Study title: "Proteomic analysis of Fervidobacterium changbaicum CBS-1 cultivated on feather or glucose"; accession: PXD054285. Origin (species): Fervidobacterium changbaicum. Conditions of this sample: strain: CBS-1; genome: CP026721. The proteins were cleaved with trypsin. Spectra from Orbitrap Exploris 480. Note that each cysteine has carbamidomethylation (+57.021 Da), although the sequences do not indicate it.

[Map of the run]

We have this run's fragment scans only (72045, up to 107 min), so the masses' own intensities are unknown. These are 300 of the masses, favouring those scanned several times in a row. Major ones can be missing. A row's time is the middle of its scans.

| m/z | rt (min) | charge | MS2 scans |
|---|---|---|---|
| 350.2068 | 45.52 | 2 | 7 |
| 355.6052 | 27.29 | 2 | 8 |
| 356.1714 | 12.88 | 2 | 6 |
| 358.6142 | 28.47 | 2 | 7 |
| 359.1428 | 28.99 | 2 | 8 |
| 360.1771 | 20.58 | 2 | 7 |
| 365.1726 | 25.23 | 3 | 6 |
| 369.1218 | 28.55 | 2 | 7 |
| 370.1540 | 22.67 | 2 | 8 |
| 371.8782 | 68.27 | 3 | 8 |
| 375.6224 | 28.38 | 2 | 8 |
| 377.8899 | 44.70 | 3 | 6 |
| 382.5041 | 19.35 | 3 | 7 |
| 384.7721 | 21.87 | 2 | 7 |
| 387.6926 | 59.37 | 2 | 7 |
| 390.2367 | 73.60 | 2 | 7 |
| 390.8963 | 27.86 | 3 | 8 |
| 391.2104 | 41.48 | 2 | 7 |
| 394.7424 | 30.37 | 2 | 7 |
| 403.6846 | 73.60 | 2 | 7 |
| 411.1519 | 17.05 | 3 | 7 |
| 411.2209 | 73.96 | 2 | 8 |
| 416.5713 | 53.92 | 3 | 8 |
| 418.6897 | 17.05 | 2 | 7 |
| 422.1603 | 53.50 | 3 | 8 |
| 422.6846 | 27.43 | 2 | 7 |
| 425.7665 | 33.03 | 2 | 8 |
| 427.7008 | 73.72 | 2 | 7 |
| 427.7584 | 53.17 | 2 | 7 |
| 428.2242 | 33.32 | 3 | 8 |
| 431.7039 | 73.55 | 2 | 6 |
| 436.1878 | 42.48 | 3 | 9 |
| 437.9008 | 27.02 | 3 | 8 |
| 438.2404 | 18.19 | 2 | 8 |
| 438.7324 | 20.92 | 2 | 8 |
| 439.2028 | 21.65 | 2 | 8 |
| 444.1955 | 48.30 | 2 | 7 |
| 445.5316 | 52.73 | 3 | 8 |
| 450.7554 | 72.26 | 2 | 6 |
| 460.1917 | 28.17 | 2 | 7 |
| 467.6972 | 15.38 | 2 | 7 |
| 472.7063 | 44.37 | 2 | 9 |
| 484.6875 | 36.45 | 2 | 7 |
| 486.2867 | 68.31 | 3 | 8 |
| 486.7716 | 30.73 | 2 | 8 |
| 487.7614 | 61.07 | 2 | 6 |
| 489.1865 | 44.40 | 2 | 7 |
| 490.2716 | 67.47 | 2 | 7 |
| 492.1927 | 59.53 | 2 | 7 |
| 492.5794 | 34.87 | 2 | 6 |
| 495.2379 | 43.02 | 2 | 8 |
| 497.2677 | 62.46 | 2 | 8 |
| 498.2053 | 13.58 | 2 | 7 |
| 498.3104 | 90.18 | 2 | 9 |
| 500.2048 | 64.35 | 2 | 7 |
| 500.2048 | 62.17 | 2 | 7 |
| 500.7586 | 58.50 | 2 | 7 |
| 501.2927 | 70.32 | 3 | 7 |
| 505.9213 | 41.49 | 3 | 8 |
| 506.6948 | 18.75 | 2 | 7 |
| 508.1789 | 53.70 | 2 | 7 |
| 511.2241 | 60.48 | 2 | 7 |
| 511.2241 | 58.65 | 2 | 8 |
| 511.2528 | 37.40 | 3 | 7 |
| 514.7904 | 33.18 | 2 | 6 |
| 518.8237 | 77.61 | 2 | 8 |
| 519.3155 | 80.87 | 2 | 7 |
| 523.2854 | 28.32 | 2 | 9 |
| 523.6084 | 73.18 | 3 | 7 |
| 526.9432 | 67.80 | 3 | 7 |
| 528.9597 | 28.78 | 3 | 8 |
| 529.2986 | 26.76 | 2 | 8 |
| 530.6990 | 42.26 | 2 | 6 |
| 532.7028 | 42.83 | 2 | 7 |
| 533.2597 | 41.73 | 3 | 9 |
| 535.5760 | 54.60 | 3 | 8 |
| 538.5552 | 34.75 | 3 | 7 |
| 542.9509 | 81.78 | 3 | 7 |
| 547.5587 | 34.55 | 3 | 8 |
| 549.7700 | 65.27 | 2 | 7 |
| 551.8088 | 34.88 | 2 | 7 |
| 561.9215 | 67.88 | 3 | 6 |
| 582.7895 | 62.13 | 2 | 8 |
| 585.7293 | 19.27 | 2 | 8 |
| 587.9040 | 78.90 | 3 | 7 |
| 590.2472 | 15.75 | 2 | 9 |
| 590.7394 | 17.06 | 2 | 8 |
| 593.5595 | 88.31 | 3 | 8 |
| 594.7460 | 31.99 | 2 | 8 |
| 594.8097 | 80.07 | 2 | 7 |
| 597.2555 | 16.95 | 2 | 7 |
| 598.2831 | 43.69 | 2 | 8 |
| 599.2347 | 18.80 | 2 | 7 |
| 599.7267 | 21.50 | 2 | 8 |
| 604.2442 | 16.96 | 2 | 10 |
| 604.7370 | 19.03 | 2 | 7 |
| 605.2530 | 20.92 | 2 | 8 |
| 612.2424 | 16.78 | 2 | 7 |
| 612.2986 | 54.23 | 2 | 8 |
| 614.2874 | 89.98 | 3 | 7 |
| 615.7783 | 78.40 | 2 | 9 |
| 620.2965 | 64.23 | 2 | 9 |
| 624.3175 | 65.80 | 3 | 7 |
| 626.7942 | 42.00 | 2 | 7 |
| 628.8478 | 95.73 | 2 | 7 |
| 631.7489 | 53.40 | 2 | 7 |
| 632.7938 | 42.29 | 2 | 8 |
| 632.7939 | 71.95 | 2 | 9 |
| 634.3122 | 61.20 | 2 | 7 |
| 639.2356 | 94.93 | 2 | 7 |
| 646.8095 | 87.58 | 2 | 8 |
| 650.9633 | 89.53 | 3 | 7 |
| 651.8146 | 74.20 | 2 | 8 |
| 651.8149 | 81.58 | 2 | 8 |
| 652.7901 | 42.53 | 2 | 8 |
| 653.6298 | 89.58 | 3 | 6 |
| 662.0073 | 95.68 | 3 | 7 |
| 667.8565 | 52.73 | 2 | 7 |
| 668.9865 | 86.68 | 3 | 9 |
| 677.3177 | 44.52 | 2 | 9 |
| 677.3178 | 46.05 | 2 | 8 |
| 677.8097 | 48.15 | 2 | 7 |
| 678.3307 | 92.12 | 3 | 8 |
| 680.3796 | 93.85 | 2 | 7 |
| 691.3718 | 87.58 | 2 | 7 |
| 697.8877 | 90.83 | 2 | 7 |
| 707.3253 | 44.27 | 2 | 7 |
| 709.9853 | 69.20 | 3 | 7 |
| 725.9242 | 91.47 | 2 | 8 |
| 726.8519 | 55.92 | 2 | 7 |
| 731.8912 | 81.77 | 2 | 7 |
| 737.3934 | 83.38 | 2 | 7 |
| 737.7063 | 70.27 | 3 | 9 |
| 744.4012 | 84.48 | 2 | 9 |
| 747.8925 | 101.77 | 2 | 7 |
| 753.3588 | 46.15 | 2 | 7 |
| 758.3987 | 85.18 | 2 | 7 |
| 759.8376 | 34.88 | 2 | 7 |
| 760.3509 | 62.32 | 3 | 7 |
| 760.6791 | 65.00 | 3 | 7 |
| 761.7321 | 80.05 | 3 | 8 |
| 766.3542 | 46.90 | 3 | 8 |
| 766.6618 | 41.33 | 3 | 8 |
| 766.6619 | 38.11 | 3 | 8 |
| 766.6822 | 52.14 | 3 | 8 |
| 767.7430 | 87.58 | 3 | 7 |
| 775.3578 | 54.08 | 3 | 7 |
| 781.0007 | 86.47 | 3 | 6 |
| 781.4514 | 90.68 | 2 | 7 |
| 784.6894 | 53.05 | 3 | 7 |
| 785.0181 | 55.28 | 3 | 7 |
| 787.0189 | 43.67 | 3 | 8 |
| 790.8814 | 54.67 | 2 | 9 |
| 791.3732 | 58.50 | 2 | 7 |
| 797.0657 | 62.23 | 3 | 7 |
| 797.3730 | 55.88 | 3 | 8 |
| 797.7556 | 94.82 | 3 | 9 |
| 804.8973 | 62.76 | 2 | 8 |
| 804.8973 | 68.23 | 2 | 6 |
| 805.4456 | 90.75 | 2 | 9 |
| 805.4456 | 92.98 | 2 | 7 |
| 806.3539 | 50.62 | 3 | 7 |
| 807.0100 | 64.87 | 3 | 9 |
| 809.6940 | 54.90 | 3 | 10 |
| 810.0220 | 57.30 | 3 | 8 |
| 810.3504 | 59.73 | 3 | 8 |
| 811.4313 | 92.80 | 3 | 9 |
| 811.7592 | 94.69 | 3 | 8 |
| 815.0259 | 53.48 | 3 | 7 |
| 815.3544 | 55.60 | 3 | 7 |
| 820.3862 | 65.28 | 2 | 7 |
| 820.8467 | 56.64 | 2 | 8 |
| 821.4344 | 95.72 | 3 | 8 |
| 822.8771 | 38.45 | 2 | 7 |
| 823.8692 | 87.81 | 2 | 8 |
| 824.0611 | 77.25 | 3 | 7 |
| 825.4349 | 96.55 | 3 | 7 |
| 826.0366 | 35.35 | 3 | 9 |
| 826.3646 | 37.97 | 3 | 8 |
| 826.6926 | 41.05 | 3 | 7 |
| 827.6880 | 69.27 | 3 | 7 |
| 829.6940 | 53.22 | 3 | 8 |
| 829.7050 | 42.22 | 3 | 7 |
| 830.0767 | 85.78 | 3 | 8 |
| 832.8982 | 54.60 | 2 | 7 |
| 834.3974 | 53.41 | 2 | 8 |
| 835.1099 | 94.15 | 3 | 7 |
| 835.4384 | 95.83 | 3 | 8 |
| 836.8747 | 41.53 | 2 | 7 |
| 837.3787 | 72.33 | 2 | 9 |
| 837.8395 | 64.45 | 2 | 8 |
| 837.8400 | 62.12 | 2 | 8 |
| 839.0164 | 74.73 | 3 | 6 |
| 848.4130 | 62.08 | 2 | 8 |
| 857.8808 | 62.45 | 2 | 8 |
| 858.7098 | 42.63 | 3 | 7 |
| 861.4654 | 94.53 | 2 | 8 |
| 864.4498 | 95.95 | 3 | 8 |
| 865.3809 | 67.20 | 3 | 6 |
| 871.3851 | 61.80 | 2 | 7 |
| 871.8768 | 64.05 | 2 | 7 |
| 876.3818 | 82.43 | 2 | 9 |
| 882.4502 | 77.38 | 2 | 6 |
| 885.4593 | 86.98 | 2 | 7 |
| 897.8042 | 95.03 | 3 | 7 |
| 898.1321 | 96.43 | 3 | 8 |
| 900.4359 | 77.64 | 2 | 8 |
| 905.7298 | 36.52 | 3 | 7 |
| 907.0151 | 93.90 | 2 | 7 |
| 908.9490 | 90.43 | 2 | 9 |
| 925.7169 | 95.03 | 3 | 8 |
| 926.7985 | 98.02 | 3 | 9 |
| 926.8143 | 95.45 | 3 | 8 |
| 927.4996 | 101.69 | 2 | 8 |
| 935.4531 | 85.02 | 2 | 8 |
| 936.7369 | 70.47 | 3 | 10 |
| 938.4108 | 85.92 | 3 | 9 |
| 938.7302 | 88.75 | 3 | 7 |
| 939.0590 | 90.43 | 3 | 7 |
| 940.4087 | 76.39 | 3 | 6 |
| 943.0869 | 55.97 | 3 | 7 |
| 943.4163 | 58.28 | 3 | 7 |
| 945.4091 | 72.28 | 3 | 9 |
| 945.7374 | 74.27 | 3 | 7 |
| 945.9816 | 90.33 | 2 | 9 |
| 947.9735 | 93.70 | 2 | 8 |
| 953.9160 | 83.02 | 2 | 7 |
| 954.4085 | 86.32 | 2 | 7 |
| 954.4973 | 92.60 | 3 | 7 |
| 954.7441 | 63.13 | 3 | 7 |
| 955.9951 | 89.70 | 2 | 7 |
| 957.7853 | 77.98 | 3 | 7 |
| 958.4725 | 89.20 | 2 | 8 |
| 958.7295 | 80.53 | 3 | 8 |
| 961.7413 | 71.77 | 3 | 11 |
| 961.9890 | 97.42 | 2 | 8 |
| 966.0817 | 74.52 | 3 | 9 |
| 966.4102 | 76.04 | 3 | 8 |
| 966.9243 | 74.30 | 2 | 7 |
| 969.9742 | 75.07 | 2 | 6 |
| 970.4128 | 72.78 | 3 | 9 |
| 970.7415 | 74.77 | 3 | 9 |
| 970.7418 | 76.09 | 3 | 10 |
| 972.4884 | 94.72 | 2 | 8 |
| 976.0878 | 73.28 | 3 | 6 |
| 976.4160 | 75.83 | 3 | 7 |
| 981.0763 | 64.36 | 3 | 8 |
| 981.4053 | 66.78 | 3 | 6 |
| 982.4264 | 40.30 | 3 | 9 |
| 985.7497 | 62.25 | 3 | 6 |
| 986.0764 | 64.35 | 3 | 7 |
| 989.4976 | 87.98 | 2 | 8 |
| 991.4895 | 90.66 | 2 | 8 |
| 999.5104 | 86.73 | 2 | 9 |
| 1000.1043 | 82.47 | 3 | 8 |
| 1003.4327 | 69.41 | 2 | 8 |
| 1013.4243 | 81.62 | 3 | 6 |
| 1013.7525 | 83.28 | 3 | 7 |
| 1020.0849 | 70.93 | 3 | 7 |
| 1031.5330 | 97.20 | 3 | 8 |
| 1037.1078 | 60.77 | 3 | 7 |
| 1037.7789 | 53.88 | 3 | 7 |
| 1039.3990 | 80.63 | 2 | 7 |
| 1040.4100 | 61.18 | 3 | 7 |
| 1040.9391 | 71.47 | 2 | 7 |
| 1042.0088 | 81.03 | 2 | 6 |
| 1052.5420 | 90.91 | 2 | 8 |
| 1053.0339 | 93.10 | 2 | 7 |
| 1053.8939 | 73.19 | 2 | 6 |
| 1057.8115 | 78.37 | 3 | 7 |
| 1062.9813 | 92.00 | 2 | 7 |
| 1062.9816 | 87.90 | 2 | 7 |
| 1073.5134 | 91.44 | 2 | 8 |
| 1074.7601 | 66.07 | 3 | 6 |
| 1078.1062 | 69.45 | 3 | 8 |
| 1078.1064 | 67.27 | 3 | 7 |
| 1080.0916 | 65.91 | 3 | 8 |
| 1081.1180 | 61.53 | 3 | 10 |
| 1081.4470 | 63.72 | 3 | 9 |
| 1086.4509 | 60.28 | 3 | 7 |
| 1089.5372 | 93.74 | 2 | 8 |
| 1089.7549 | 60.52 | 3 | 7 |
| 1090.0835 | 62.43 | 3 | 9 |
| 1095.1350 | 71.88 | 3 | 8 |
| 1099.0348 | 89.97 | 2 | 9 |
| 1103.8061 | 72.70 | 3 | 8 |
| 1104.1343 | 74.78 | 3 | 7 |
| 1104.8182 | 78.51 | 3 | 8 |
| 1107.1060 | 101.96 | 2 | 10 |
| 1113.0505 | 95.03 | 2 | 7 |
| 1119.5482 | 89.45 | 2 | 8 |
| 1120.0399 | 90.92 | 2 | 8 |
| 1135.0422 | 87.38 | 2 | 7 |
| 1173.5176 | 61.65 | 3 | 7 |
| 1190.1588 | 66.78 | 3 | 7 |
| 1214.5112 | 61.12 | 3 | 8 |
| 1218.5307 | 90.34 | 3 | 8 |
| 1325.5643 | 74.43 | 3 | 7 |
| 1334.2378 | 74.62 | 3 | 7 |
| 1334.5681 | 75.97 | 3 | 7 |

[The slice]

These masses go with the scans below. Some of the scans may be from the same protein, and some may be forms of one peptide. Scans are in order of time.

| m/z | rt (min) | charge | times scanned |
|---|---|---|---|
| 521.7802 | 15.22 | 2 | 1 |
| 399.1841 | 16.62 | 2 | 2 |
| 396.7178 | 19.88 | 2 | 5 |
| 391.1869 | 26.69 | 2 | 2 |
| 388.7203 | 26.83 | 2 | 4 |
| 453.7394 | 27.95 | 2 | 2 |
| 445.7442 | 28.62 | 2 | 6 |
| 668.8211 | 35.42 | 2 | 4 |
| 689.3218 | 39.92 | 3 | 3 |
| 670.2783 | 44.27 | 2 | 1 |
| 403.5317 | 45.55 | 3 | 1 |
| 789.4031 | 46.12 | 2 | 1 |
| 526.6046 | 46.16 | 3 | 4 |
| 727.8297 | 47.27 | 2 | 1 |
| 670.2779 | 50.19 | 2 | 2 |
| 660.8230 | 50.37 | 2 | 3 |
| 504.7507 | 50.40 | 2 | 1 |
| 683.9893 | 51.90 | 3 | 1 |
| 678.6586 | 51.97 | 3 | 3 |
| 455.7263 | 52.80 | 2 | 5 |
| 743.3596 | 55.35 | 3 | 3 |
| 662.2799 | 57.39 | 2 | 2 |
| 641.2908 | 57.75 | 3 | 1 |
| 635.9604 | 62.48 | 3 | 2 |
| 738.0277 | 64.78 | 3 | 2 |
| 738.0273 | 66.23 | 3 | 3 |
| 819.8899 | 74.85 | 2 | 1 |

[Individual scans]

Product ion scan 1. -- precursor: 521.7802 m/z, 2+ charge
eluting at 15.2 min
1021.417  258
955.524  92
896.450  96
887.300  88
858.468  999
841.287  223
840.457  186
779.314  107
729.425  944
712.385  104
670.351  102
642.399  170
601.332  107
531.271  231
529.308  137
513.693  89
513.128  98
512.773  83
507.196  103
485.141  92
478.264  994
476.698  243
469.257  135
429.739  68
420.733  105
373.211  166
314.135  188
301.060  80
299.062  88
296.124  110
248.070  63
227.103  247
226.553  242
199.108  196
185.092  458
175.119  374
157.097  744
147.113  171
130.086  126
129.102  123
Possible identities: {"SPESLRPEK": "very high, 99%"}
Protein: Ornithine carbamoyltransferase (argF, A0ABX5QQI8)
Annotated peaks: y1-H2O+ = 129.10 | y1-NH3+ = 130.09 | y1+ = 147.11 | a2+ = 157.10 | b2+ = 185.09 | int(PE-CO) = 199.11 | int(PE) = 227.10 | b3-H2O+ = 296.12 | b3+ = 314.14 | y3+ = 373.21 | y7-H2O++ = 420.73 | y7++ = 429.74 | y8-H2O++ = 469.26 | y8++ = 478.26 | precursor-H2O++ = 512.77 | y4+ = 529.31 | y5+ = 642.40 | b6+ = 670.35 | y6+ = 729.43 | y7-H2O+ = 840.46 | y7+ = 858.47 | b8+ = 896.45 | y8+ = 955.52

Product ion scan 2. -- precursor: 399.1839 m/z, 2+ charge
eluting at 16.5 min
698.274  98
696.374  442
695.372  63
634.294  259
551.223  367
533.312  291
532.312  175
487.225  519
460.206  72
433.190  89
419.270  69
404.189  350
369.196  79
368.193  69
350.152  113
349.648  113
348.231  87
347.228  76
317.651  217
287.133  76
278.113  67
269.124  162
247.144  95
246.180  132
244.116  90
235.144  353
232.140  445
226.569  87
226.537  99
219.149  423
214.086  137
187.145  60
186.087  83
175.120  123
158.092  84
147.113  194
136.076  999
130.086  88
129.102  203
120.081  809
Possible identities: {"VFM[+15.9949]GDGR": "very high, 99%"}
Protein: Ornithine carbamoyltransferase (argF, A0ABX5QQI8)
Annotated peaks: imm F = 120.08 | y1-NH3+ = 158.09 | y1+ = 175.12 | a2+ = 219.15 | y2+ = 232.14 | b2+ = 247.14 | y6-CH4SO++ = 317.65 | y6++ = 349.65 | y4+ = 404.19 | b4-H2O+ = 433.19 | y5-CH4SO+ = 487.23 | y5+ = 551.22 | y6-CH4SO+ = 634.29

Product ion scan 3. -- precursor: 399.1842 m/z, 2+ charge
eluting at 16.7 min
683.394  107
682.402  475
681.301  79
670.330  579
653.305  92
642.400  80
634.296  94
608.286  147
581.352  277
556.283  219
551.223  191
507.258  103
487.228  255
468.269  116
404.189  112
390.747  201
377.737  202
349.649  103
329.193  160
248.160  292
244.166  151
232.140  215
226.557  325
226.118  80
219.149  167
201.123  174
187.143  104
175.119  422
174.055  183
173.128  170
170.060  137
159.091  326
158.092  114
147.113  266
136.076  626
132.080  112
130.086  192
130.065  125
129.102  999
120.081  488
Same precursor as scan 2 and at about the same time. The peaks in common include scan 2's y1+, y2+, y4+, y5+ and y6++.
Possible identities: {"VFM[+15.9949]GDGR": "very high, 99%"}
Protein: Ornithine carbamoyltransferase (argF, A0ABX5QQI8)
Annotated peaks: imm F = 120.08 | y1-NH3+ = 158.09 | y1+ = 175.12 | a2+ = 219.15 | y2+ = 232.14 | y6++ = 349.65 | y4+ = 404.19 | y5-CH4SO+ = 487.23 | y5+ = 551.22 | y6-CH4SO+ = 634.30

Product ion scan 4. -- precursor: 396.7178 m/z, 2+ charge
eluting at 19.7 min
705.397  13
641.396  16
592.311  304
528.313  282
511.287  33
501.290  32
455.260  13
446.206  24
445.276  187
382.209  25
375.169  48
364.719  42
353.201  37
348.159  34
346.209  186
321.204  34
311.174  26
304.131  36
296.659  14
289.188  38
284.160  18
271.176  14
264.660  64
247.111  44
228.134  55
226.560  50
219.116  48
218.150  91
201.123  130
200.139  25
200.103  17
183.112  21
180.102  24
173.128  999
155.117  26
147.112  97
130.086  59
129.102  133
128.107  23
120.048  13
Possible identities: {"SLM[+15.9949]VGAAK": "very high, 99%"}
Protein: Ornithine carbamoyltransferase (argF, A0ABX5QQI8)
Annotated peaks: y1-H2O+ = 129.10 | y1-NH3+ = 130.09 | y1+ = 147.11 | a2+ = 173.13 | b2-H2O+ = 183.11 | int(GAA) = 200.10 | y2-H2O+ = 200.14 | b2+ = 201.12 | y2+ = 218.15 | int(M[+15.9949]V-CO) = 219.12 | int(VGA) = 228.13 | int(M[+15.9949]V) = 247.11 | y6-CH4SO++ = 264.66 | y3-H2O+ = 271.18 | b3-CH4SO+ = 284.16 | y3+ = 289.19 | y6++ = 296.66 | int(M[+15.9949]VG) = 304.13 | y7-CH4SO++ = 321.20 | y4+ = 346.21 | b3+ = 348.16 | y7++ = 353.20 | precursor-CH4SO++ = 364.72 | int(M[+15.9949]VGA) = 375.17 | y5+ = 445.28 | b6-CH4SO+ = 511.29 | y6-CH4SO+ = 528.31 | y6+ = 592.31 | y7-CH4SO+ = 641.40 | y7+ = 705.40

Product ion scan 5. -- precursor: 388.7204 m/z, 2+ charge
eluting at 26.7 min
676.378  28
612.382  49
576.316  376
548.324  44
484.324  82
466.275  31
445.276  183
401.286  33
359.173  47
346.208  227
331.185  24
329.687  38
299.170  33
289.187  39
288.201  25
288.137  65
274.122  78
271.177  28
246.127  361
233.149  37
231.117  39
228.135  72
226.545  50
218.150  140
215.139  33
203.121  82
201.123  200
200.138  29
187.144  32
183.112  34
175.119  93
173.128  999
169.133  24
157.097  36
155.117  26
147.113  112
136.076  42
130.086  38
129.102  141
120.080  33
Relative to scan 4, the neutral mass is about 15.99 Da lighter. Recurring here: that scan's b2+, y1+, y2+, y3+, y4+ and y5+. Shifted by that mass: that scan's y6+ to 576.32.
Possible identities: {"SLMVGAAK": "very high, 99%"}
Protein: Ornithine carbamoyltransferase (argF, A0ABX5QQI8)
Annotated peaks: y1-H2O+ = 129.10 | y1-NH3+ = 130.09 | y1+ = 147.11 | int(VG) = 157.10 | a2+ = 173.13 | b2-H2O+ = 183.11 | y2-H2O+ = 200.14 | b2+ = 201.12 | int(MV-CO) = 203.12 | y2+ = 218.15 | int(VGA) = 228.14 | int(MV) = 231.12 | y3-H2O+ = 271.18 | int(MVG) = 288.14 | y3+ = 289.19 | int(VGAA) = 299.17 | y4+ = 346.21 | int(MVGA) = 359.17 | y5+ = 445.28 | y6+ = 576.32

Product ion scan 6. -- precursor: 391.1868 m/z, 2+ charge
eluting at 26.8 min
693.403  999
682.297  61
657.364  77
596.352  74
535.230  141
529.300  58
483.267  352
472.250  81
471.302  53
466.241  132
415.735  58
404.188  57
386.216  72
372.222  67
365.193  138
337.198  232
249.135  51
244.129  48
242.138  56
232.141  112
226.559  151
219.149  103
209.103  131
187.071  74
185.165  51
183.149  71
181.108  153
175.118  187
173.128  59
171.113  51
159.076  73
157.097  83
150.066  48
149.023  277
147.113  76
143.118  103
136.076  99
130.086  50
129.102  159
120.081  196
Relative to scan 2, this peptide measures about 15.99 Da lighter. The peaks in common include that scan's y1+, y2+ and y4+. Shifted by that mass: scan 2's y5+ to 535.23.
Possible identities: {"VFMGDGR": "high, 85%"}
Protein: Ornithine carbamoyltransferase (argF, A0ABX5QQI8)
Annotated peaks: imm F = 120.08 | y1+ = 175.12 | a2+ = 219.15 | y2+ = 232.14 | y4+ = 404.19 | y5+ = 535.23 | y6+ = 682.30

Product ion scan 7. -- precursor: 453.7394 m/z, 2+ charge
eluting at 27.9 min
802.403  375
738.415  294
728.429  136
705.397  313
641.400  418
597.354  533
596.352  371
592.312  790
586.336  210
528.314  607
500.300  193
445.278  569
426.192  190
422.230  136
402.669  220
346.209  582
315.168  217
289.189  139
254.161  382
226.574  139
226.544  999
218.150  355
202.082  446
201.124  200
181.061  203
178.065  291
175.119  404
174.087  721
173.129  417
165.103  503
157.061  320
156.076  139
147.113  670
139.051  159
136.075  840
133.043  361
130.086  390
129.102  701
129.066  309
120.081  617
Against scan 4, the neutral mass is about 114.04 Da heavier. The peaks in common include that scan's y1+, y2+, y3+, y4+, y5+, y6+ and y7+. Moved by the same mass: scan 4's b2+ to 315.17 (b3+ here).
Possible identities: {"NSLM[+15.9949]VGAAK": "very high, 99%"}
Protein: Ornithine carbamoyltransferase (argF, A0ABX5QQI8)
Annotated peaks: y1-H2O+ = 129.10 | y1-NH3+ = 130.09 | y1+ = 147.11 | a2+ = 174.09 | y2-NH3+ = 201.12 | b2+ = 202.08 | y2+ = 218.15 | y3+ = 289.19 | b3+ = 315.17 | y4+ = 346.21 | y5+ = 445.28 | y6-CH4SO+ = 528.31 | y6+ = 592.31 | y7-CH4SO+ = 641.40 | y7+ = 705.40 | y8-CH4SO+ = 728.43

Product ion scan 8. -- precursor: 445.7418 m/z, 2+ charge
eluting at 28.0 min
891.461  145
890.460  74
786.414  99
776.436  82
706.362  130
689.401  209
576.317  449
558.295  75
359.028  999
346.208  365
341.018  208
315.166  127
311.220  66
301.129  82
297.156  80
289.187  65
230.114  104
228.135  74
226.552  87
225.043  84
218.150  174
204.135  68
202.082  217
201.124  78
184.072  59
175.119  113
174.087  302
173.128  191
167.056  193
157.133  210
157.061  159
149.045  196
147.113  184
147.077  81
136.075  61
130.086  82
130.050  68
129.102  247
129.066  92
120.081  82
Relative to scan 7, the neutral mass is about 16.00 Da lighter. Shared peaks include scan 7's b2+, b3+, y1+, y2+, y3+ and y4+. Shifted by that mass: that scan's y6+ to 576.32, y7+ to 689.40.
Possible identities: {"NSLMVGAAK": "very high, 99%"}
Protein: Ornithine carbamoyltransferase (argF, A0ABX5QQI8)
Annotated peaks: y1-H2O+ = 129.10 | y1-NH3+ = 130.09 | y1+ = 147.11 | a2+ = 174.09 | b2-H2O+ = 184.07 | y2-NH3+ = 201.12 | b2+ = 202.08 | y2+ = 218.15 | int(VGA) = 228.14 | y3+ = 289.19 | b3-H2O+ = 297.16 | b3+ = 315.17 | y4+ = 346.21 | y6+ = 576.32 | y7+ = 689.40 | y8+ = 776.44

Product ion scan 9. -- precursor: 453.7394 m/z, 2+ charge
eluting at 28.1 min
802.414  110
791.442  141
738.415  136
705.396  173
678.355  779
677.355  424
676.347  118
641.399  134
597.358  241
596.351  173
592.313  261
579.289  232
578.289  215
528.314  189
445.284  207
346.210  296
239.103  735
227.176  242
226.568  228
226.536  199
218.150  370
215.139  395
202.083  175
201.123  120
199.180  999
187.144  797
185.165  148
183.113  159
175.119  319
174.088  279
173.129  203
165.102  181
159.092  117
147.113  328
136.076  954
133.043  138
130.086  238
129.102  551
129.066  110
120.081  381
Same precursor as scan 7 and at about the same time. Shared peaks include scan 7's b2+, y1+, y2+, y4+, y5+, y6+ and y7+.
Possible identities: {"NSLM[+15.9949]VGAAK": "very high, 99%"}
Protein: Ornithine carbamoyltransferase (argF, A0ABX5QQI8)
Annotated peaks: y1-H2O+ = 129.10 | y1-NH3+ = 130.09 | y1+ = 147.11 | a2+ = 174.09 | y2-NH3+ = 201.12 | b2+ = 202.08 | y2+ = 218.15 | y4+ = 346.21 | y5+ = 445.28 | y6-CH4SO+ = 528.31 | y6+ = 592.31 | y7-CH4SO+ = 641.40 | y7+ = 705.40

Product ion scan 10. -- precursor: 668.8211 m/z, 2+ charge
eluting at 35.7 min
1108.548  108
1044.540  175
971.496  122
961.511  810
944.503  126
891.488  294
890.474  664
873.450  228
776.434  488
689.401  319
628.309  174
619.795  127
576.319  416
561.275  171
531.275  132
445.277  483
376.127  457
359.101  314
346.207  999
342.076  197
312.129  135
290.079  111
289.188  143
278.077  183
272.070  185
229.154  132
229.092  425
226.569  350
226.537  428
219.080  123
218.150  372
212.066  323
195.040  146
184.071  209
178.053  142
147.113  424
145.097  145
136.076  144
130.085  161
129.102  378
Against scan 7, this peptide measures about 430.16 Da heavier. Shared peaks include that scan's y1+, y2+, y3+, y4+ and y5+.
Possible identities: {"NNM[+15.9949]ANSLMVGAAK": "very high, 99%"}
Protein: Ornithine carbamoyltransferase (argF, A0ABX5QQI8)
Annotated peaks: y1-H2O+ = 129.10 | y1-NH3+ = 130.09 | y1+ = 147.11 | b2-NH3+ = 212.07 | y2+ = 218.15 | int(M[+15.9949]A) = 219.08 | b2+ = 229.09 | y3+ = 289.19 | b3-CH4SO+ = 312.13 | y4+ = 346.21 | b3-NH3+ = 359.10 | b3+ = 376.13 | y5+ = 445.28 | y6+ = 576.32 | y7+ = 689.40 | y8+ = 776.43 | y9-NH3+ = 873.45 | y9+ = 890.47 | y10+ = 961.51 | y11+ = 1108.55

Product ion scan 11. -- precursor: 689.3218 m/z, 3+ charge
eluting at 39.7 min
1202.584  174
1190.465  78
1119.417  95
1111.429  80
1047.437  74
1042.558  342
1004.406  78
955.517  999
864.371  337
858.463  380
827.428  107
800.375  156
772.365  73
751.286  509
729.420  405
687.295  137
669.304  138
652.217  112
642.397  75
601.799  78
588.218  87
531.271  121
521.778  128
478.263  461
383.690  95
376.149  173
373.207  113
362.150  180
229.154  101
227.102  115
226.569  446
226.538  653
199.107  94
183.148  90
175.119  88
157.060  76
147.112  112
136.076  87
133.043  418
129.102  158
Compared with scan 1, this peptide measures about 1023.40 Da heavier. Shared peaks include that scan's y1+, y3+, y5+, y6+, y7+, y8+ and y8++.
Possible identities: {"M[+15.9949]GM[+15.9949]HYVICSPESLRPEK": "very high, 98%"}
Protein: Ornithine carbamoyltransferase (argF, A0ABX5QQI8)
Annotated peaks: y1-H2O+ = 129.10 | imm C(cam) = 133.04 | imm Y = 136.08 | y1+ = 147.11 | int(PE-CO) = 199.11 | int(PE) = 227.10 | y3+ = 373.21 | b6++ = 376.15 | y8++ = 478.26 | y9++ = 521.78 | b5-CH4SO+ = 588.22 | y10++ = 601.80 | y5+ = 642.40 | b5+ = 652.22 | y6+ = 729.42 | b6+ = 751.29 | b7-CH4SO+ = 800.38 | y7+ = 858.46 | b7+ = 864.37 | y8+ = 955.52 | y9+ = 1042.56 | b9-CH4SO+ = 1047.44 | b9+ = 1111.43 | b10-H2O+ = 1190.47 | y10+ = 1202.58

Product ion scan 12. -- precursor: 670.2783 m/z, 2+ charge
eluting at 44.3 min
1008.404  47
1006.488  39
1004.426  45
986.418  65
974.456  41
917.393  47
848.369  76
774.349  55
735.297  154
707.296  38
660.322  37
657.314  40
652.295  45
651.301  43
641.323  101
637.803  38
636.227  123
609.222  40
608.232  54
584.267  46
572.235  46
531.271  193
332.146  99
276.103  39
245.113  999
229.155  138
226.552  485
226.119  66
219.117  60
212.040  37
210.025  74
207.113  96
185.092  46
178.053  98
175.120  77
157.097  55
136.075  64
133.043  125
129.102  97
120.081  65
Possible identities: {"MGM[+15.9949]HYVICSPE": "low, 55%", "M[+15.9949]GMHYVICSPE": "low, 40%"}
Protein: Ornithine carbamoyltransferase (argF, A0ABX5QQI8)
Annotated peaks, assuming the first: imm C(cam) = 133.04 | imm Y = 136.08 | y2+ = 245.11 | y3+ = 332.15 | a5+ = 608.23 | b5+ = 636.23 | a6+ = 707.30 | b6+ = 735.30 | b7+ = 848.37 | b8+ = 1008.40

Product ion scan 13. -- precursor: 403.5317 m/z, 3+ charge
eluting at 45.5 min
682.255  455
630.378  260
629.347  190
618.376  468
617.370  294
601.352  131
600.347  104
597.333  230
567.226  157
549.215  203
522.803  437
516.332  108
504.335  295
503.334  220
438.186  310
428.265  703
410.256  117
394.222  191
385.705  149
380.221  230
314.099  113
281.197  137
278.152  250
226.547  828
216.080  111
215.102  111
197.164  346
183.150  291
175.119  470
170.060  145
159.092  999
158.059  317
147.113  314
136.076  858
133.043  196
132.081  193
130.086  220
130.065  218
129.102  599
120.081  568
Possible identities: {"KWLVDECMK": "very high, 99%"}
Protein: Ornithine carbamoyltransferase (argF, A0ABX5QQI8)
Annotated peaks: y1-H2O+ = 129.10 | y1-NH3+ = 130.09 | imm C(cam) = 133.04 | y1+ = 147.11 | imm W = 159.09 | y2+ = 278.15 | b3-H2O+ = 410.26 | b3+ = 428.27 | y3+ = 438.19 | y4-H2O+ = 549.22 | y4+ = 567.23 | y5+ = 682.26

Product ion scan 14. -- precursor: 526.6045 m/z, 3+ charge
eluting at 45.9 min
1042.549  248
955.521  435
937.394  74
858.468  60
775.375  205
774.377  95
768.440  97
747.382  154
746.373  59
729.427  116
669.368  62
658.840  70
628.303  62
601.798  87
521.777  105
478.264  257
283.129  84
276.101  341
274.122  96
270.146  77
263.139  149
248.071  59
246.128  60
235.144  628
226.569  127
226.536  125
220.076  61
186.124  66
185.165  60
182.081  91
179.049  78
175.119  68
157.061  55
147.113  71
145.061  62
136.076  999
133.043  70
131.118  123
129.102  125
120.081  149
Against scan 1, the neutral mass is about 535.25 Da heavier. The peaks in common include that scan's y1+, y6+, y7+, y8+ and y8++.
Possible identities: {"YVICSPESLRPEK": "very high, 99%"}
Protein: Ornithine carbamoyltransferase (argF, A0ABX5QQI8)
Annotated peaks: y1-H2O+ = 129.10 | imm C(cam) = 133.04 | imm Y = 136.08 | y1+ = 147.11 | int(CS-CO) = 220.08 | a2+ = 235.14 | int(IC-CO) = 246.13 | int(CS) = 248.07 | b2+ = 263.14 | int(IC) = 274.12 | y8++ = 478.26 | y9++ = 521.78 | y10++ = 601.80 | y6+ = 729.43 | y7+ = 858.47 | y8+ = 955.52 | y9+ = 1042.55

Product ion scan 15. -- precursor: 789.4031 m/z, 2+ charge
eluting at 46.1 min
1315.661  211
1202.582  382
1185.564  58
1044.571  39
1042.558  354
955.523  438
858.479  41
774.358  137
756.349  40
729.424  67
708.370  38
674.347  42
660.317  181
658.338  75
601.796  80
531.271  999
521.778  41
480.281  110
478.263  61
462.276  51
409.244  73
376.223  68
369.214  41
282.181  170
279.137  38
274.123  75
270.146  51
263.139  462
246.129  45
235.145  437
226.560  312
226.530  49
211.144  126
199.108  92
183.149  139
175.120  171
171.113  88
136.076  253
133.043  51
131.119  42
Same neutral mass as scan 14, at another charge and at about the same time. Recurring here: that scan's b2+, y6+, y7+, y8+, y8++, y9+, y9++ and y10++.
Possible identities: {"YVICSPESLRPEK": "very high, 99%"}
Protein: Ornithine carbamoyltransferase (argF, A0ABX5QQI8)
Annotated peaks: imm C(cam) = 133.04 | imm Y = 136.08 | a2+ = 235.15 | int(IC-CO) = 246.13 | b2+ = 263.14 | int(IC) = 274.12 | b3+ = 376.22 | y8++ = 478.26 | y9++ = 521.78 | y10++ = 601.80 | y11++ = 658.34 | y6+ = 729.42 | y7+ = 858.48 | y8+ = 955.52 | y9+ = 1042.56 | y10-NH3+ = 1185.56 | y10+ = 1202.58 | y11+ = 1315.66

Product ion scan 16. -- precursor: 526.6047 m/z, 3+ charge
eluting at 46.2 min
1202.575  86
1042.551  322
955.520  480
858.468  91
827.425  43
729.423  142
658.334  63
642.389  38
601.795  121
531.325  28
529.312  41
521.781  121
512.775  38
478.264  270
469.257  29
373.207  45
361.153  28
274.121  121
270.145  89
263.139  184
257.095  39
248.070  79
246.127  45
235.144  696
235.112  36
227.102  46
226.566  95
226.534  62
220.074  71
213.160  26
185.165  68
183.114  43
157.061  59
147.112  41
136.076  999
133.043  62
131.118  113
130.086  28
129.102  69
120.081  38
Same precursor as scan 14 and at about the same time. Shared peaks include scan 14's y1+, y6+, y7+, y8+, y8++, y9+, y9++ and y10++.
Possible identities: {"YVICSPESLRPEK": "very high, 99%"}
Protein: Ornithine carbamoyltransferase (argF, A0ABX5QQI8)
Annotated peaks: y1-H2O+ = 129.10 | y1-NH3+ = 130.09 | imm C(cam) = 133.04 | imm Y = 136.08 | y1+ = 147.11 | int(VI-CO) = 185.17 | int(VI) = 213.16 | int(CS-CO) = 220.07 | int(PE) = 227.10 | a2+ = 235.14 | int(IC-CO) = 246.13 | int(CS) = 248.07 | b2+ = 263.14 | int(IC) = 274.12 | int(ICS) = 361.15 | y3+ = 373.21 | y8-H2O++ = 469.26 | y8++ = 478.26 | y9-H2O++ = 512.78 | y9++ = 521.78 | y4+ = 529.31 | y10++ = 601.80 | y5+ = 642.39 | y11++ = 658.33 | y6+ = 729.42 | y7+ = 858.47 | y8+ = 955.52 | y9+ = 1042.55 | y10+ = 1202.58

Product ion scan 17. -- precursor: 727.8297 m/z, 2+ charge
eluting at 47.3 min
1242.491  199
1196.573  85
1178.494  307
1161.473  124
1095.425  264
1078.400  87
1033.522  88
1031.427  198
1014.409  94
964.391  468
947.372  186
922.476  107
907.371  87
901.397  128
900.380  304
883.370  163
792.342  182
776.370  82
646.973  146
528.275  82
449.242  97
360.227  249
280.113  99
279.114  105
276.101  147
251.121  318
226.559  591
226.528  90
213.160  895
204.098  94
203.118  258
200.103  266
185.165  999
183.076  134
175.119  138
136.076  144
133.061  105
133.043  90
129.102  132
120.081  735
Possible identities: {"LVFMGDGRNNM[+15.9949]AN": "very high, 99%"}
Protein: Ornithine carbamoyltransferase (argF, A0ABX5QQI8)
Annotated peaks: imm F = 120.08 | y1+ = 133.06 | a2+ = 185.17 | y2+ = 204.10 | b2+ = 213.16 | int(FM-CO) = 251.12 | int(FM) = 279.11 | b3+ = 360.23 | y7+ = 792.34 | y8+ = 907.37 | y9-NH3+ = 947.37 | y9+ = 964.39 | y10-CH4SO+ = 1031.43 | y10-NH3+ = 1078.40 | y10+ = 1095.43 | y11-CH4SO+ = 1178.49 | y11+ = 1242.49

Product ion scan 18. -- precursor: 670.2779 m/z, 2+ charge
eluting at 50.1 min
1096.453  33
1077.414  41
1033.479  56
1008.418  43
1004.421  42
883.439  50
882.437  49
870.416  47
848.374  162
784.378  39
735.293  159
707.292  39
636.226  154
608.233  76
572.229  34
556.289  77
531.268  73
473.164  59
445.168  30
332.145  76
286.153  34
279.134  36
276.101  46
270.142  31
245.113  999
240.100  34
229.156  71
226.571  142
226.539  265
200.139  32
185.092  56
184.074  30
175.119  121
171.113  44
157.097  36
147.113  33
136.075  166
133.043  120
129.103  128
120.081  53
Possible identities: {"MGM[+15.9949]HYVICSPE": "low, 60%", "M[+15.9949]GMHYVICSPE": "low, 40%"}
Protein: Ornithine carbamoyltransferase (argF, A0ABX5QQI8)
Annotated peaks, assuming the first: imm C(cam) = 133.04 | imm Y = 136.08 | int(SP-CO) = 157.10 | int(SP) = 185.09 | y2+ = 245.11 | y3+ = 332.15 | a4+ = 445.17 | b4+ = 473.16 | b5-CH4SO+ = 572.23 | a5+ = 608.23 | b5+ = 636.23 | b6+ = 735.29 | b7-CH4SO+ = 784.38 | b7+ = 848.37 | b8+ = 1008.42

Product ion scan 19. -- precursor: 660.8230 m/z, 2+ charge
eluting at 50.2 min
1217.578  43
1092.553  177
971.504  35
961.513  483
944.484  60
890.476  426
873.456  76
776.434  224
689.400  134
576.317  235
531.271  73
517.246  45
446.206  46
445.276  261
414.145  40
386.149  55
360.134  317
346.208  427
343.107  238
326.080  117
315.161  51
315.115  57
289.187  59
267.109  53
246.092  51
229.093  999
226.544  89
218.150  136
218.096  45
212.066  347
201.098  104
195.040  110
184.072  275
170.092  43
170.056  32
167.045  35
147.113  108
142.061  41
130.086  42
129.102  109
Against scan 10, this peptide measures about 16.00 Da lighter. The peaks in common include that scan's y3+, y4+, y5+, y6+, y7+, y8+, y9+ and y10+. Moved by the same mass: scan 10's b3+ to 360.13, y11+ to 1092.55.
Possible identities: {"NNMANSLMVGAAK": "very high, 99%"}
Protein: Ornithine carbamoyltransferase (argF, A0ABX5QQI8)
Annotated peaks: y1-H2O+ = 129.10 | y1-NH3+ = 130.09 | y1+ = 147.11 | a2+ = 201.10 | b2-NH3+ = 212.07 | int(NM-CO) = 218.10 | y2+ = 218.15 | b2+ = 229.09 | int(NM) = 246.09 | y3+ = 289.19 | b3-NH3+ = 343.11 | y4+ = 346.21 | b3+ = 360.13 | b4-NH3+ = 414.15 | y5+ = 445.28 | int(NSLM) = 446.21 | y6+ = 576.32 | y7+ = 689.40 | y8+ = 776.43 | y9-NH3+ = 873.46 | y9+ = 890.48 | y10-NH3+ = 944.48 | y10+ = 961.51 | y11+ = 1092.55

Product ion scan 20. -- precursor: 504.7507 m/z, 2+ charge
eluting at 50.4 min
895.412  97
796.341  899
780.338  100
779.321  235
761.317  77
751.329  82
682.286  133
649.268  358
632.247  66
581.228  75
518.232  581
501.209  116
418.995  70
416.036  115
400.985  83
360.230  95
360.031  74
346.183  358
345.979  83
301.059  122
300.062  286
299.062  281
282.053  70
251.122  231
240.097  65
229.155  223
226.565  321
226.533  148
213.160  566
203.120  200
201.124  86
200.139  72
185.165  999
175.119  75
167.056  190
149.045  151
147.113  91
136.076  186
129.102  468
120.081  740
Against scan 17, the neutral mass is about 446.16 Da lighter. The peaks in common include scan 17's b2+ and b3+. Moved by the same mass: that scan's y7+ to 346.18 (y3+ here), y9+ to 518.23 (y5+ here), y10+ to 649.27 (y6+ here), y11+ to 796.34 (y7+ here).
Possible identities: {"LVFMGDGRN": "very high, 99%"}
Protein: Ornithine carbamoyltransferase (argF, A0ABX5QQI8)
Annotated peaks: imm F = 120.08 | a2+ = 185.17 | b2+ = 213.16 | y3+ = 346.18 | b3+ = 360.23 | y5-NH3+ = 501.21 | y5+ = 518.23 | y6-NH3+ = 632.25 | y6+ = 649.27 | y7-NH3+ = 779.32 | y7+ = 796.34 | y8+ = 895.41

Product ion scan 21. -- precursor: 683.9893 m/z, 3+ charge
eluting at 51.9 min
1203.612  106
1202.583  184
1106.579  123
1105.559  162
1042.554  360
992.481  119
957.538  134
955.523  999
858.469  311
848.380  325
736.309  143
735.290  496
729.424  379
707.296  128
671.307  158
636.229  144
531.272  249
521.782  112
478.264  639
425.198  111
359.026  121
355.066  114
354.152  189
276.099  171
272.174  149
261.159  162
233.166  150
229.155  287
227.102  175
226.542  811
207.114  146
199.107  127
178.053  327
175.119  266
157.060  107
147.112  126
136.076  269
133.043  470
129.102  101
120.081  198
Relative to scan 11, the neutral mass is about 16.00 Da lighter. Shared peaks include scan 11's y1+, y6+, y7+, y8+, y8++, y9+, y9++ and y10+. Shifted by that mass: that scan's b5+ to 636.23, b6+ to 735.29, b7+ to 848.38.
Possible identities: {"MGM[+15.9949]HYVICSPESLRPEK": "moderate, 65%", "M[+15.9949]GMHYVICSPESLRPEK": "very low, 35%"}
Protein: Ornithine carbamoyltransferase (argF, A0ABX5QQI8)
Annotated peaks, assuming the first: y1-H2O+ = 129.10 | imm C(cam) = 133.04 | imm Y = 136.08 | y1+ = 147.11 | int(PE-CO) = 199.11 | int(PE) = 227.10 | y8++ = 478.26 | y9++ = 521.78 | b5+ = 636.23 | a6+ = 707.30 | y6+ = 729.42 | b6+ = 735.29 | b7+ = 848.38 | y7+ = 858.47 | y8+ = 955.52 | y9+ = 1042.55 | y10+ = 1202.58

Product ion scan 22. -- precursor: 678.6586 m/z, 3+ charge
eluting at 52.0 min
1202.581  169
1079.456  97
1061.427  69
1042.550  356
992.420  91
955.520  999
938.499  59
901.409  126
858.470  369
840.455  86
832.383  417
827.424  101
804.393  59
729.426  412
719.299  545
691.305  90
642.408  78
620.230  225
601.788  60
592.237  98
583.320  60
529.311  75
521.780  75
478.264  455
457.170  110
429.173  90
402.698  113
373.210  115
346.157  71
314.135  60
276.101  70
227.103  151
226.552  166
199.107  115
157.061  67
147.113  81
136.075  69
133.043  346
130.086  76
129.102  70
Compared with scan 11, the neutral mass is about 31.99 Da lighter. The peaks in common include scan 11's y6+, y7+, y8+, y8++, y9+, y9++, y10+ and y10++. Shifted by that mass: that scan's b5+ to 620.23, b6+ to 719.30, b7+ to 832.38, b9+ to 1079.46.
Possible identities: {"MGMHYVICSPESLRPEK": "very high, 99%"}
Protein: Ornithine carbamoyltransferase (argF, A0ABX5QQI8)
Annotated peaks: y1-H2O+ = 129.10 | y1-NH3+ = 130.09 | imm C(cam) = 133.04 | imm Y = 136.08 | y1+ = 147.11 | int(PE-CO) = 199.11 | int(PE) = 227.10 | int(SPE) = 314.14 | y3+ = 373.21 | a4+ = 429.17 | b4+ = 457.17 | y8++ = 478.26 | y9++ = 521.78 | y4+ = 529.31 | int(PESLR) = 583.32 | a5+ = 592.24 | y10++ = 601.79 | b5+ = 620.23 | a6+ = 691.31 | b6+ = 719.30 | y6+ = 729.43 | a7+ = 804.39 | b7+ = 832.38 | y7-H2O+ = 840.46 | y7+ = 858.47 | y8-NH3+ = 938.50 | y8+ = 955.52 | b8+ = 992.42 | y9+ = 1042.55 | b9-H2O+ = 1061.43 | b9+ = 1079.46 | y10+ = 1202.58

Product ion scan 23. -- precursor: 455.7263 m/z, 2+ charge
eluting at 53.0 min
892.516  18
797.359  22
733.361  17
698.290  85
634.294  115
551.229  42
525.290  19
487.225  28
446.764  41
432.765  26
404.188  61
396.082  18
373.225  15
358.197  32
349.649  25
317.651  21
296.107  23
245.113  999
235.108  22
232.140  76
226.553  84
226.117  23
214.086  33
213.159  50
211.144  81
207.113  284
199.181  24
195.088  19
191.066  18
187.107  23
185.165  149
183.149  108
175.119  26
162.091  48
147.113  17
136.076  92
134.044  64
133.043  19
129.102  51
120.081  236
Relative to scan 3, the neutral mass is about 113.08 Da heavier. Shared peaks include scan 3's y1+, y2+, y4+, y5+ and y6++.
Possible identities: {"LVFM[+15.9949]GDGR": "very high, 99%"}
Protein: Ornithine carbamoyltransferase (argF, A0ABX5QQI8)
Annotated peaks: imm F = 120.08 | y1+ = 175.12 | a2+ = 185.17 | b2+ = 213.16 | y2+ = 232.14 | y6-CH4SO++ = 317.65 | y6++ = 349.65 | y4+ = 404.19 | y5-CH4SO+ = 487.23 | y5+ = 551.23 | y6-CH4SO+ = 634.29 | y6+ = 698.29 | y7-CH4SO+ = 733.36 | y7+ = 797.36

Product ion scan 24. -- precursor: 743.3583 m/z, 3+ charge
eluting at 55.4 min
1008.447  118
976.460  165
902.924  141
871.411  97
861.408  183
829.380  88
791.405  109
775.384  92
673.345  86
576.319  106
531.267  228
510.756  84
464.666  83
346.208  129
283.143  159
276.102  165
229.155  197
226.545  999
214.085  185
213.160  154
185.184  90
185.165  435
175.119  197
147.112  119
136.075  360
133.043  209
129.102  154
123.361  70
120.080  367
Against scan 10, the neutral mass is about 891.43 Da heavier. The peaks in common include scan 10's y1+, y4+ and y6+.
Possible identities: {"LVFM[+15.9949]GDGRNNM[+15.9949]ANSLMVGAAK": "high, 85%"}
Protein: Ornithine carbamoyltransferase (argF, A0ABX5QQI8)
Annotated peaks: imm F = 120.08 | y1-H2O+ = 129.10 | y1+ = 147.11 | a2+ = 185.17 | b2+ = 213.16 | y4+ = 346.21 | y6+ = 576.32 | y15++ = 775.38 | y17++ = 861.41 | y19-CH4SO++ = 976.46 | y19++ = 1008.45

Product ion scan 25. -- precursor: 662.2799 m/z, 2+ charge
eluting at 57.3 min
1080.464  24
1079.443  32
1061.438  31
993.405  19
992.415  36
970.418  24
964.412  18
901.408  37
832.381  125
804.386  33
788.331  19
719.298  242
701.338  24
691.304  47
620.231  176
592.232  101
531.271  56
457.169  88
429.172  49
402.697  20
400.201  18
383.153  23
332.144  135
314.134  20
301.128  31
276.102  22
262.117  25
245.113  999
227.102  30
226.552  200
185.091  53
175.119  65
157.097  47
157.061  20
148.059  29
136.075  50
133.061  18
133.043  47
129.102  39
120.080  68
Against scan 22, the neutral mass is about 710.41 Da lighter. Recurring here: scan 22's b4+, b5+, b6+, b7+, b8+ and b9+. Moved by the same mass: that scan's y7+ to 148.06 (y1+ here), y8+ to 245.11 (y2+ here), y9+ to 332.14 (y3+ here).
Possible identities: {"MGMHYVICSPE": "very high, 99%"}
Protein: Ornithine carbamoyltransferase (argF, A0ABX5QQI8)
Annotated peaks: imm C(cam) = 133.04 | imm Y = 136.08 | y1+ = 148.06 | int(SP-CO) = 157.10 | int(SP) = 185.09 | y2-H2O+ = 227.10 | y2+ = 245.11 | int(HY) = 301.13 | y3-H2O+ = 314.13 | y3+ = 332.14 | a4+ = 429.17 | b4+ = 457.17 | a5+ = 592.23 | b5+ = 620.23 | a6+ = 691.30 | b6+ = 719.30 | a7+ = 804.39 | b7+ = 832.38 | a8+ = 964.41 | b8+ = 992.42 | b9-H2O+ = 1061.44 | b9+ = 1079.44

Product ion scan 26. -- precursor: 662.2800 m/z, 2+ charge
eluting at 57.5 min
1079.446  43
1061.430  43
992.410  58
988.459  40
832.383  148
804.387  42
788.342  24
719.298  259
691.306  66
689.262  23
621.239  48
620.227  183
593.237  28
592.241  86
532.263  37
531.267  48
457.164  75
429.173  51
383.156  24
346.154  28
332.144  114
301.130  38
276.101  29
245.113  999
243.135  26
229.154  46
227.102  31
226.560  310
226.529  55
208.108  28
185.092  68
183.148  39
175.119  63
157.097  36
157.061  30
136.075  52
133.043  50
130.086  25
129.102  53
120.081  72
The same precursor as scan 25 and at about the same time. The peaks in common include scan 25's b4+, b5+, b6+, b7+, b8+, b9+, y2+ and y3+.
Possible identities: {"MGMHYVICSPE": "very high, 99%"}
Protein: Ornithine carbamoyltransferase (argF, A0ABX5QQI8)
Annotated peaks: imm C(cam) = 133.04 | imm Y = 136.08 | int(SP-CO) = 157.10 | int(SP) = 185.09 | y2-H2O+ = 227.10 | y2+ = 245.11 | int(HY) = 301.13 | y3+ = 332.14 | a4+ = 429.17 | b4+ = 457.16 | b5+ = 620.23 | a6+ = 691.31 | b6+ = 719.30 | a7+ = 804.39 | b7+ = 832.38 | b8+ = 992.41 | b9-H2O+ = 1061.43 | b9+ = 1079.45

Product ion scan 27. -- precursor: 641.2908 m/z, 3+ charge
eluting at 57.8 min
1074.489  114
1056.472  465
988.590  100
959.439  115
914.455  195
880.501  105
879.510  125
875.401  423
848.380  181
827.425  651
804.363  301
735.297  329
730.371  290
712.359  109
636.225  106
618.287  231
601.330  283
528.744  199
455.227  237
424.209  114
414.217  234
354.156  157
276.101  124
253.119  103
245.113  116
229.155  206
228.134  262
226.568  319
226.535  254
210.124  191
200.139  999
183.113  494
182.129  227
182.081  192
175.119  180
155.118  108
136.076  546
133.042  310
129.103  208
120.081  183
Possible identities: {"MGM[+15.9949]HYVICSPESLRPE": "moderate, 75%", "M[+15.9949]GMHYVICSPESLRPE": "very low, 25%"}
Protein: Ornithine carbamoyltransferase (argF, A0ABX5QQI8)
Annotated peaks, assuming the first: imm C(cam) = 133.04 | imm Y = 136.08 | y2+ = 245.11 | y7++ = 414.22 | y9-H2O++ = 528.74 | y5+ = 601.33 | b5+ = 636.23 | y6-H2O+ = 712.36 | y6+ = 730.37 | b6+ = 735.30 | y7+ = 827.43 | b7+ = 848.38 | y8+ = 914.46 | y9-H2O+ = 1056.47 | y9+ = 1074.49

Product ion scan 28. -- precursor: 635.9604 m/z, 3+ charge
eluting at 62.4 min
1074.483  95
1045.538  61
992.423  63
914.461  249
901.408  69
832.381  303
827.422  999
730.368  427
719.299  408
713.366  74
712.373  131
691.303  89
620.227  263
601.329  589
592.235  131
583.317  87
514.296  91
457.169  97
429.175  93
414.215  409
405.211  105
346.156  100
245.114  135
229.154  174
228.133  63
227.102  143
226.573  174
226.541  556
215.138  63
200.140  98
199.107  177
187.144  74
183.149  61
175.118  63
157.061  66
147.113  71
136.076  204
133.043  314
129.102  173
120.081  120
Against scan 22, the neutral mass is about 128.09 Da lighter. Recurring here: scan 22's b4+, b5+, b6+, b7+ and b8+. Shifted by that mass, divided by the ion's charge: scan 22's y3+ to 245.11 (y2+ here), y6+ to 601.33 (y5+ here), y7+ to 730.37 (y6+ here), y8+ to 827.42 (y7+ here), y8++ to 414.22 (y7++ here).
Possible identities: {"MGMHYVICSPESLRPE": "very high, 99%"}
Protein: Ornithine carbamoyltransferase (argF, A0ABX5QQI8)
Annotated peaks: imm C(cam) = 133.04 | imm Y = 136.08 | y2-H2O+ = 227.10 | y2+ = 245.11 | y7-H2O++ = 405.21 | y7++ = 414.22 | a4+ = 429.18 | b4+ = 457.17 | y4+ = 514.30 | y5-H2O+ = 583.32 | a5+ = 592.24 | y5+ = 601.33 | b5+ = 620.23 | a6+ = 691.30 | b6+ = 719.30 | y6+ = 730.37 | y7+ = 827.42 | b7+ = 832.38 | y8+ = 914.46 | b8+ = 992.42 | y9+ = 1074.48

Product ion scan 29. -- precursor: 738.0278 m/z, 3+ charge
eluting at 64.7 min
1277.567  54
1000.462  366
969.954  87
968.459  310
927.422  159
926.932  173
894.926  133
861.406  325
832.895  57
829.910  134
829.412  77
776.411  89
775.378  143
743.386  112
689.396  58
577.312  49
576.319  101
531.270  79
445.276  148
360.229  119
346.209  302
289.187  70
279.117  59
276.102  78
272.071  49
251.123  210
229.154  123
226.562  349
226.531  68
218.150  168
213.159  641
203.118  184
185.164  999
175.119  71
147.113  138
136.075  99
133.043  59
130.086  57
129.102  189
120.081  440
Relative to scan 24, this peptide measures about 15.99 Da lighter. Recurring here: that scan's b2+, y1+, y4+, y6+, y15++ and y17++. Shifted by that mass, divided by the ion's charge: scan 24's y19++ to 1000.46.
Possible identities: {"LVFMGDGRNNM[+15.9949]ANSLMVGAAK": "very high, 98%"}
Protein: Ornithine carbamoyltransferase (argF, A0ABX5QQI8)
Annotated peaks: imm F = 120.08 | y1-H2O+ = 129.10 | y1-NH3+ = 130.09 | y1+ = 147.11 | a2+ = 185.16 | b2+ = 213.16 | y2+ = 218.15 | int(FM-CO) = 251.12 | int(FM) = 279.12 | y3+ = 289.19 | y4+ = 346.21 | b3+ = 360.23 | y5+ = 445.28 | y6+ = 576.32 | y7+ = 689.40 | y15-CH4SO++ = 743.39 | y15++ = 775.38 | y17-CH4SO++ = 829.41 | y17-CH4SO++ isotope = 829.91 | y16++ = 832.90 | y17++ = 861.41 | y18-CH4SO++ = 894.93 | y18++ = 926.93 | y19-CH4SO++ = 968.46 | y19++ = 1000.46

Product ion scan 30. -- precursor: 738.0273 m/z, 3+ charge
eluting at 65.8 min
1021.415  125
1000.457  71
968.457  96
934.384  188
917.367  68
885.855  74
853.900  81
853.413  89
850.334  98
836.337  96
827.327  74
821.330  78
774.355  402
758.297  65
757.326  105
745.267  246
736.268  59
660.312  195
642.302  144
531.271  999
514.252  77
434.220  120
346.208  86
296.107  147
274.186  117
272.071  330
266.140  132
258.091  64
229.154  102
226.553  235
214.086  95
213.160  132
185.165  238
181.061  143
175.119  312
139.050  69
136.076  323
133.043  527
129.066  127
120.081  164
Possible identities: {"LVFM[+15.9949]GDGRNNMANSLMVGAAK": "low, 50%", "LVFMGDGRNNM[+15.9949]ANSLMVGAAK": "very low, 5%"}
Protein: Ornithine carbamoyltransferase (argF, A0ABX5QQI8), if the peptide is right
Annotated peaks, assuming the first: imm F = 120.08 | a2+ = 185.17 | b2+ = 213.16 | y4+ = 346.21 | y17++ = 853.41 | y19-CH4SO++ = 968.46 | y19++ = 1000.46

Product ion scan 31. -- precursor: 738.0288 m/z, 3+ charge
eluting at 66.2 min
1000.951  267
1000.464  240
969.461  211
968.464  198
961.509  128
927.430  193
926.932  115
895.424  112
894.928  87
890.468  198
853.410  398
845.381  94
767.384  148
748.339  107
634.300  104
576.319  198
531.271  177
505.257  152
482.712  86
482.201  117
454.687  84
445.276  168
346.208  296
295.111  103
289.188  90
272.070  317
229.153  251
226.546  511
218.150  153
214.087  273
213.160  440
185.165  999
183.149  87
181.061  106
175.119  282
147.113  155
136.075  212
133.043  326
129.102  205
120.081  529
The same precursor as scan 29, but 2 min later. A modification may sit on another residue here, which would move the fragments between the two sites. Shared peaks include scan 29's y1+, y2+, y3+, y4+, y5+, y6+, y18++ and y19++.
Possible identities: {"LVFM[+15.9949]GDGRNNMANSLMVGAAK": "very high, 99%"}
Protein: Ornithine carbamoyltransferase (argF, A0ABX5QQI8)
Annotated peaks: imm F = 120.08 | y1-H2O+ = 129.10 | y1+ = 147.11 | a2+ = 185.17 | b2+ = 213.16 | y2+ = 218.15 | y3+ = 289.19 | int(FM[+15.9949]) = 295.11 | y4+ = 346.21 | y5+ = 445.28 | y6+ = 576.32 | y15++ = 767.38 | y17++ = 853.41 | y9+ = 890.47 | y18-CH4SO++ = 894.93 | y18-CH4SO++ isotope = 895.42 | y18++ = 926.93 | y18++ isotope = 927.43 | y10+ = 961.51 | y19-CH4SO++ = 968.46 | y19++ = 1000.46

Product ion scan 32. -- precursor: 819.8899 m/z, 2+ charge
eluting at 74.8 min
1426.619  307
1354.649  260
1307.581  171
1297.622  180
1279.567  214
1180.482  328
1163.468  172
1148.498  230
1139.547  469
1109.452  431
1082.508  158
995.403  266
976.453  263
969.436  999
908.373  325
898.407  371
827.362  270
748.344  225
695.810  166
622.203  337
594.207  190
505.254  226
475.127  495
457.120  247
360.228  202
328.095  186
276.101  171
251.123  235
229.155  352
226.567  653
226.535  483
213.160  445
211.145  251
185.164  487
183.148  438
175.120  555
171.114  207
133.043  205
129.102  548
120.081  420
Against scan 20, this peptide measures about 630.28 Da heavier. Shared peaks include scan 20's b2+ and b3+. Shifted by that mass: that scan's y3+ to 976.45 (y9+ here), y5+ to 1148.50 (y11+ here), y6+ to 1279.57 (y12+ here), y7+ to 1426.62 (y13+ here).
Possible identities: {"LVFMGDGRNNMANSL": "moderate, 65%"}
Protein: Ornithine carbamoyltransferase (argF, A0ABX5QQI8), if the peptide is right
Annotated peaks: imm F = 120.08 | a2+ = 185.16 | b2+ = 213.16 | b3+ = 360.23 | y9+ = 976.45 | y11+ = 1148.50 | y12+ = 1279.57 | y13+ = 1426.62

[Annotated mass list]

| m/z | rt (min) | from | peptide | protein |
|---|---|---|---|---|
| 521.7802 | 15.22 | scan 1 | SPESLRPEK | argF |
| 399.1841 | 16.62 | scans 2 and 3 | VFM[+15.9949]GDGR | argF |
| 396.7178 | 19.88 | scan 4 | SLM[+15.9949]VGAAK | argF |
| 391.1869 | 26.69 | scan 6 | VFMGDGR | argF |
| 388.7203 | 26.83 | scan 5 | SLMVGAAK | argF |
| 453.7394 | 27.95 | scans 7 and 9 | NSLM[+15.9949]VGAAK | argF |
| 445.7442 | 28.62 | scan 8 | NSLMVGAAK | argF |
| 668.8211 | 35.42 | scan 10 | NNM[+15.9949]ANSLMVGAAK | argF |
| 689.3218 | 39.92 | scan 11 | M[+15.9949]GM[+15.9949]HYVICSPESLRPEK | argF |
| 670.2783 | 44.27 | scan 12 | MGM[+15.9949]HYVICSPE (site uncertain) | argF |
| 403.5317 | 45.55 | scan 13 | KWLVDECMK | argF |
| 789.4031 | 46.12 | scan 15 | YVICSPESLRPEK | argF |
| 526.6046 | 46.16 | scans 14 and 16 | YVICSPESLRPEK | argF |
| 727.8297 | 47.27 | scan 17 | LVFMGDGRNNM[+15.9949]AN | argF |
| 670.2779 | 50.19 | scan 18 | MGM[+15.9949]HYVICSPE (site uncertain) | argF |
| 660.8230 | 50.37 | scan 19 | NNMANSLMVGAAK | argF |
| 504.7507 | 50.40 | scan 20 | LVFMGDGRN | argF |
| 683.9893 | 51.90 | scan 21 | MGM[+15.9949]HYVICSPESLRPEK (site uncertain) | argF |
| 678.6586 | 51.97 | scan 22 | MGMHYVICSPESLRPEK | argF |
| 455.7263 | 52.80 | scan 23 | LVFM[+15.9949]GDGR | argF |
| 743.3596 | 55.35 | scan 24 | LVFM[+15.9949]GDGRNNM[+15.9949]ANSLMVGAAK | argF |
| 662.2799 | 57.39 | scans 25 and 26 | MGMHYVICSPE | argF |
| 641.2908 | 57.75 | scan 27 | MGM[+15.9949]HYVICSPESLRPE (site uncertain) | argF |
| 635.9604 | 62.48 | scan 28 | MGMHYVICSPESLRPE | argF |
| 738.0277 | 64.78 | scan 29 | LVFMGDGRNNM[+15.9949]ANSLMVGAAK | argF |
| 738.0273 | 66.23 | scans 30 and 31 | LVFM[+15.9949]GDGRNNMANSLMVGAAK | argF |
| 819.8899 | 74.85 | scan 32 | LVFMGDGRNNMANSL (uncertain) | argF, if the peptide is right |

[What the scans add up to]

- Scans 1, 2, 3, 4, 5, 6, 7, 8, 9, 10, 11, 12, 13, 14, 15, 16, 17, 18, 19, 20, 21, 22, 23, 24, 25, 26, 27, 28, 29 and 31: 14 peptides of Ornithine carbamoyltransferase (argF, A0ABX5QQI8). These scans cover residues 158-203 of its 313 residues. Scans 30 and 32 may belong here too.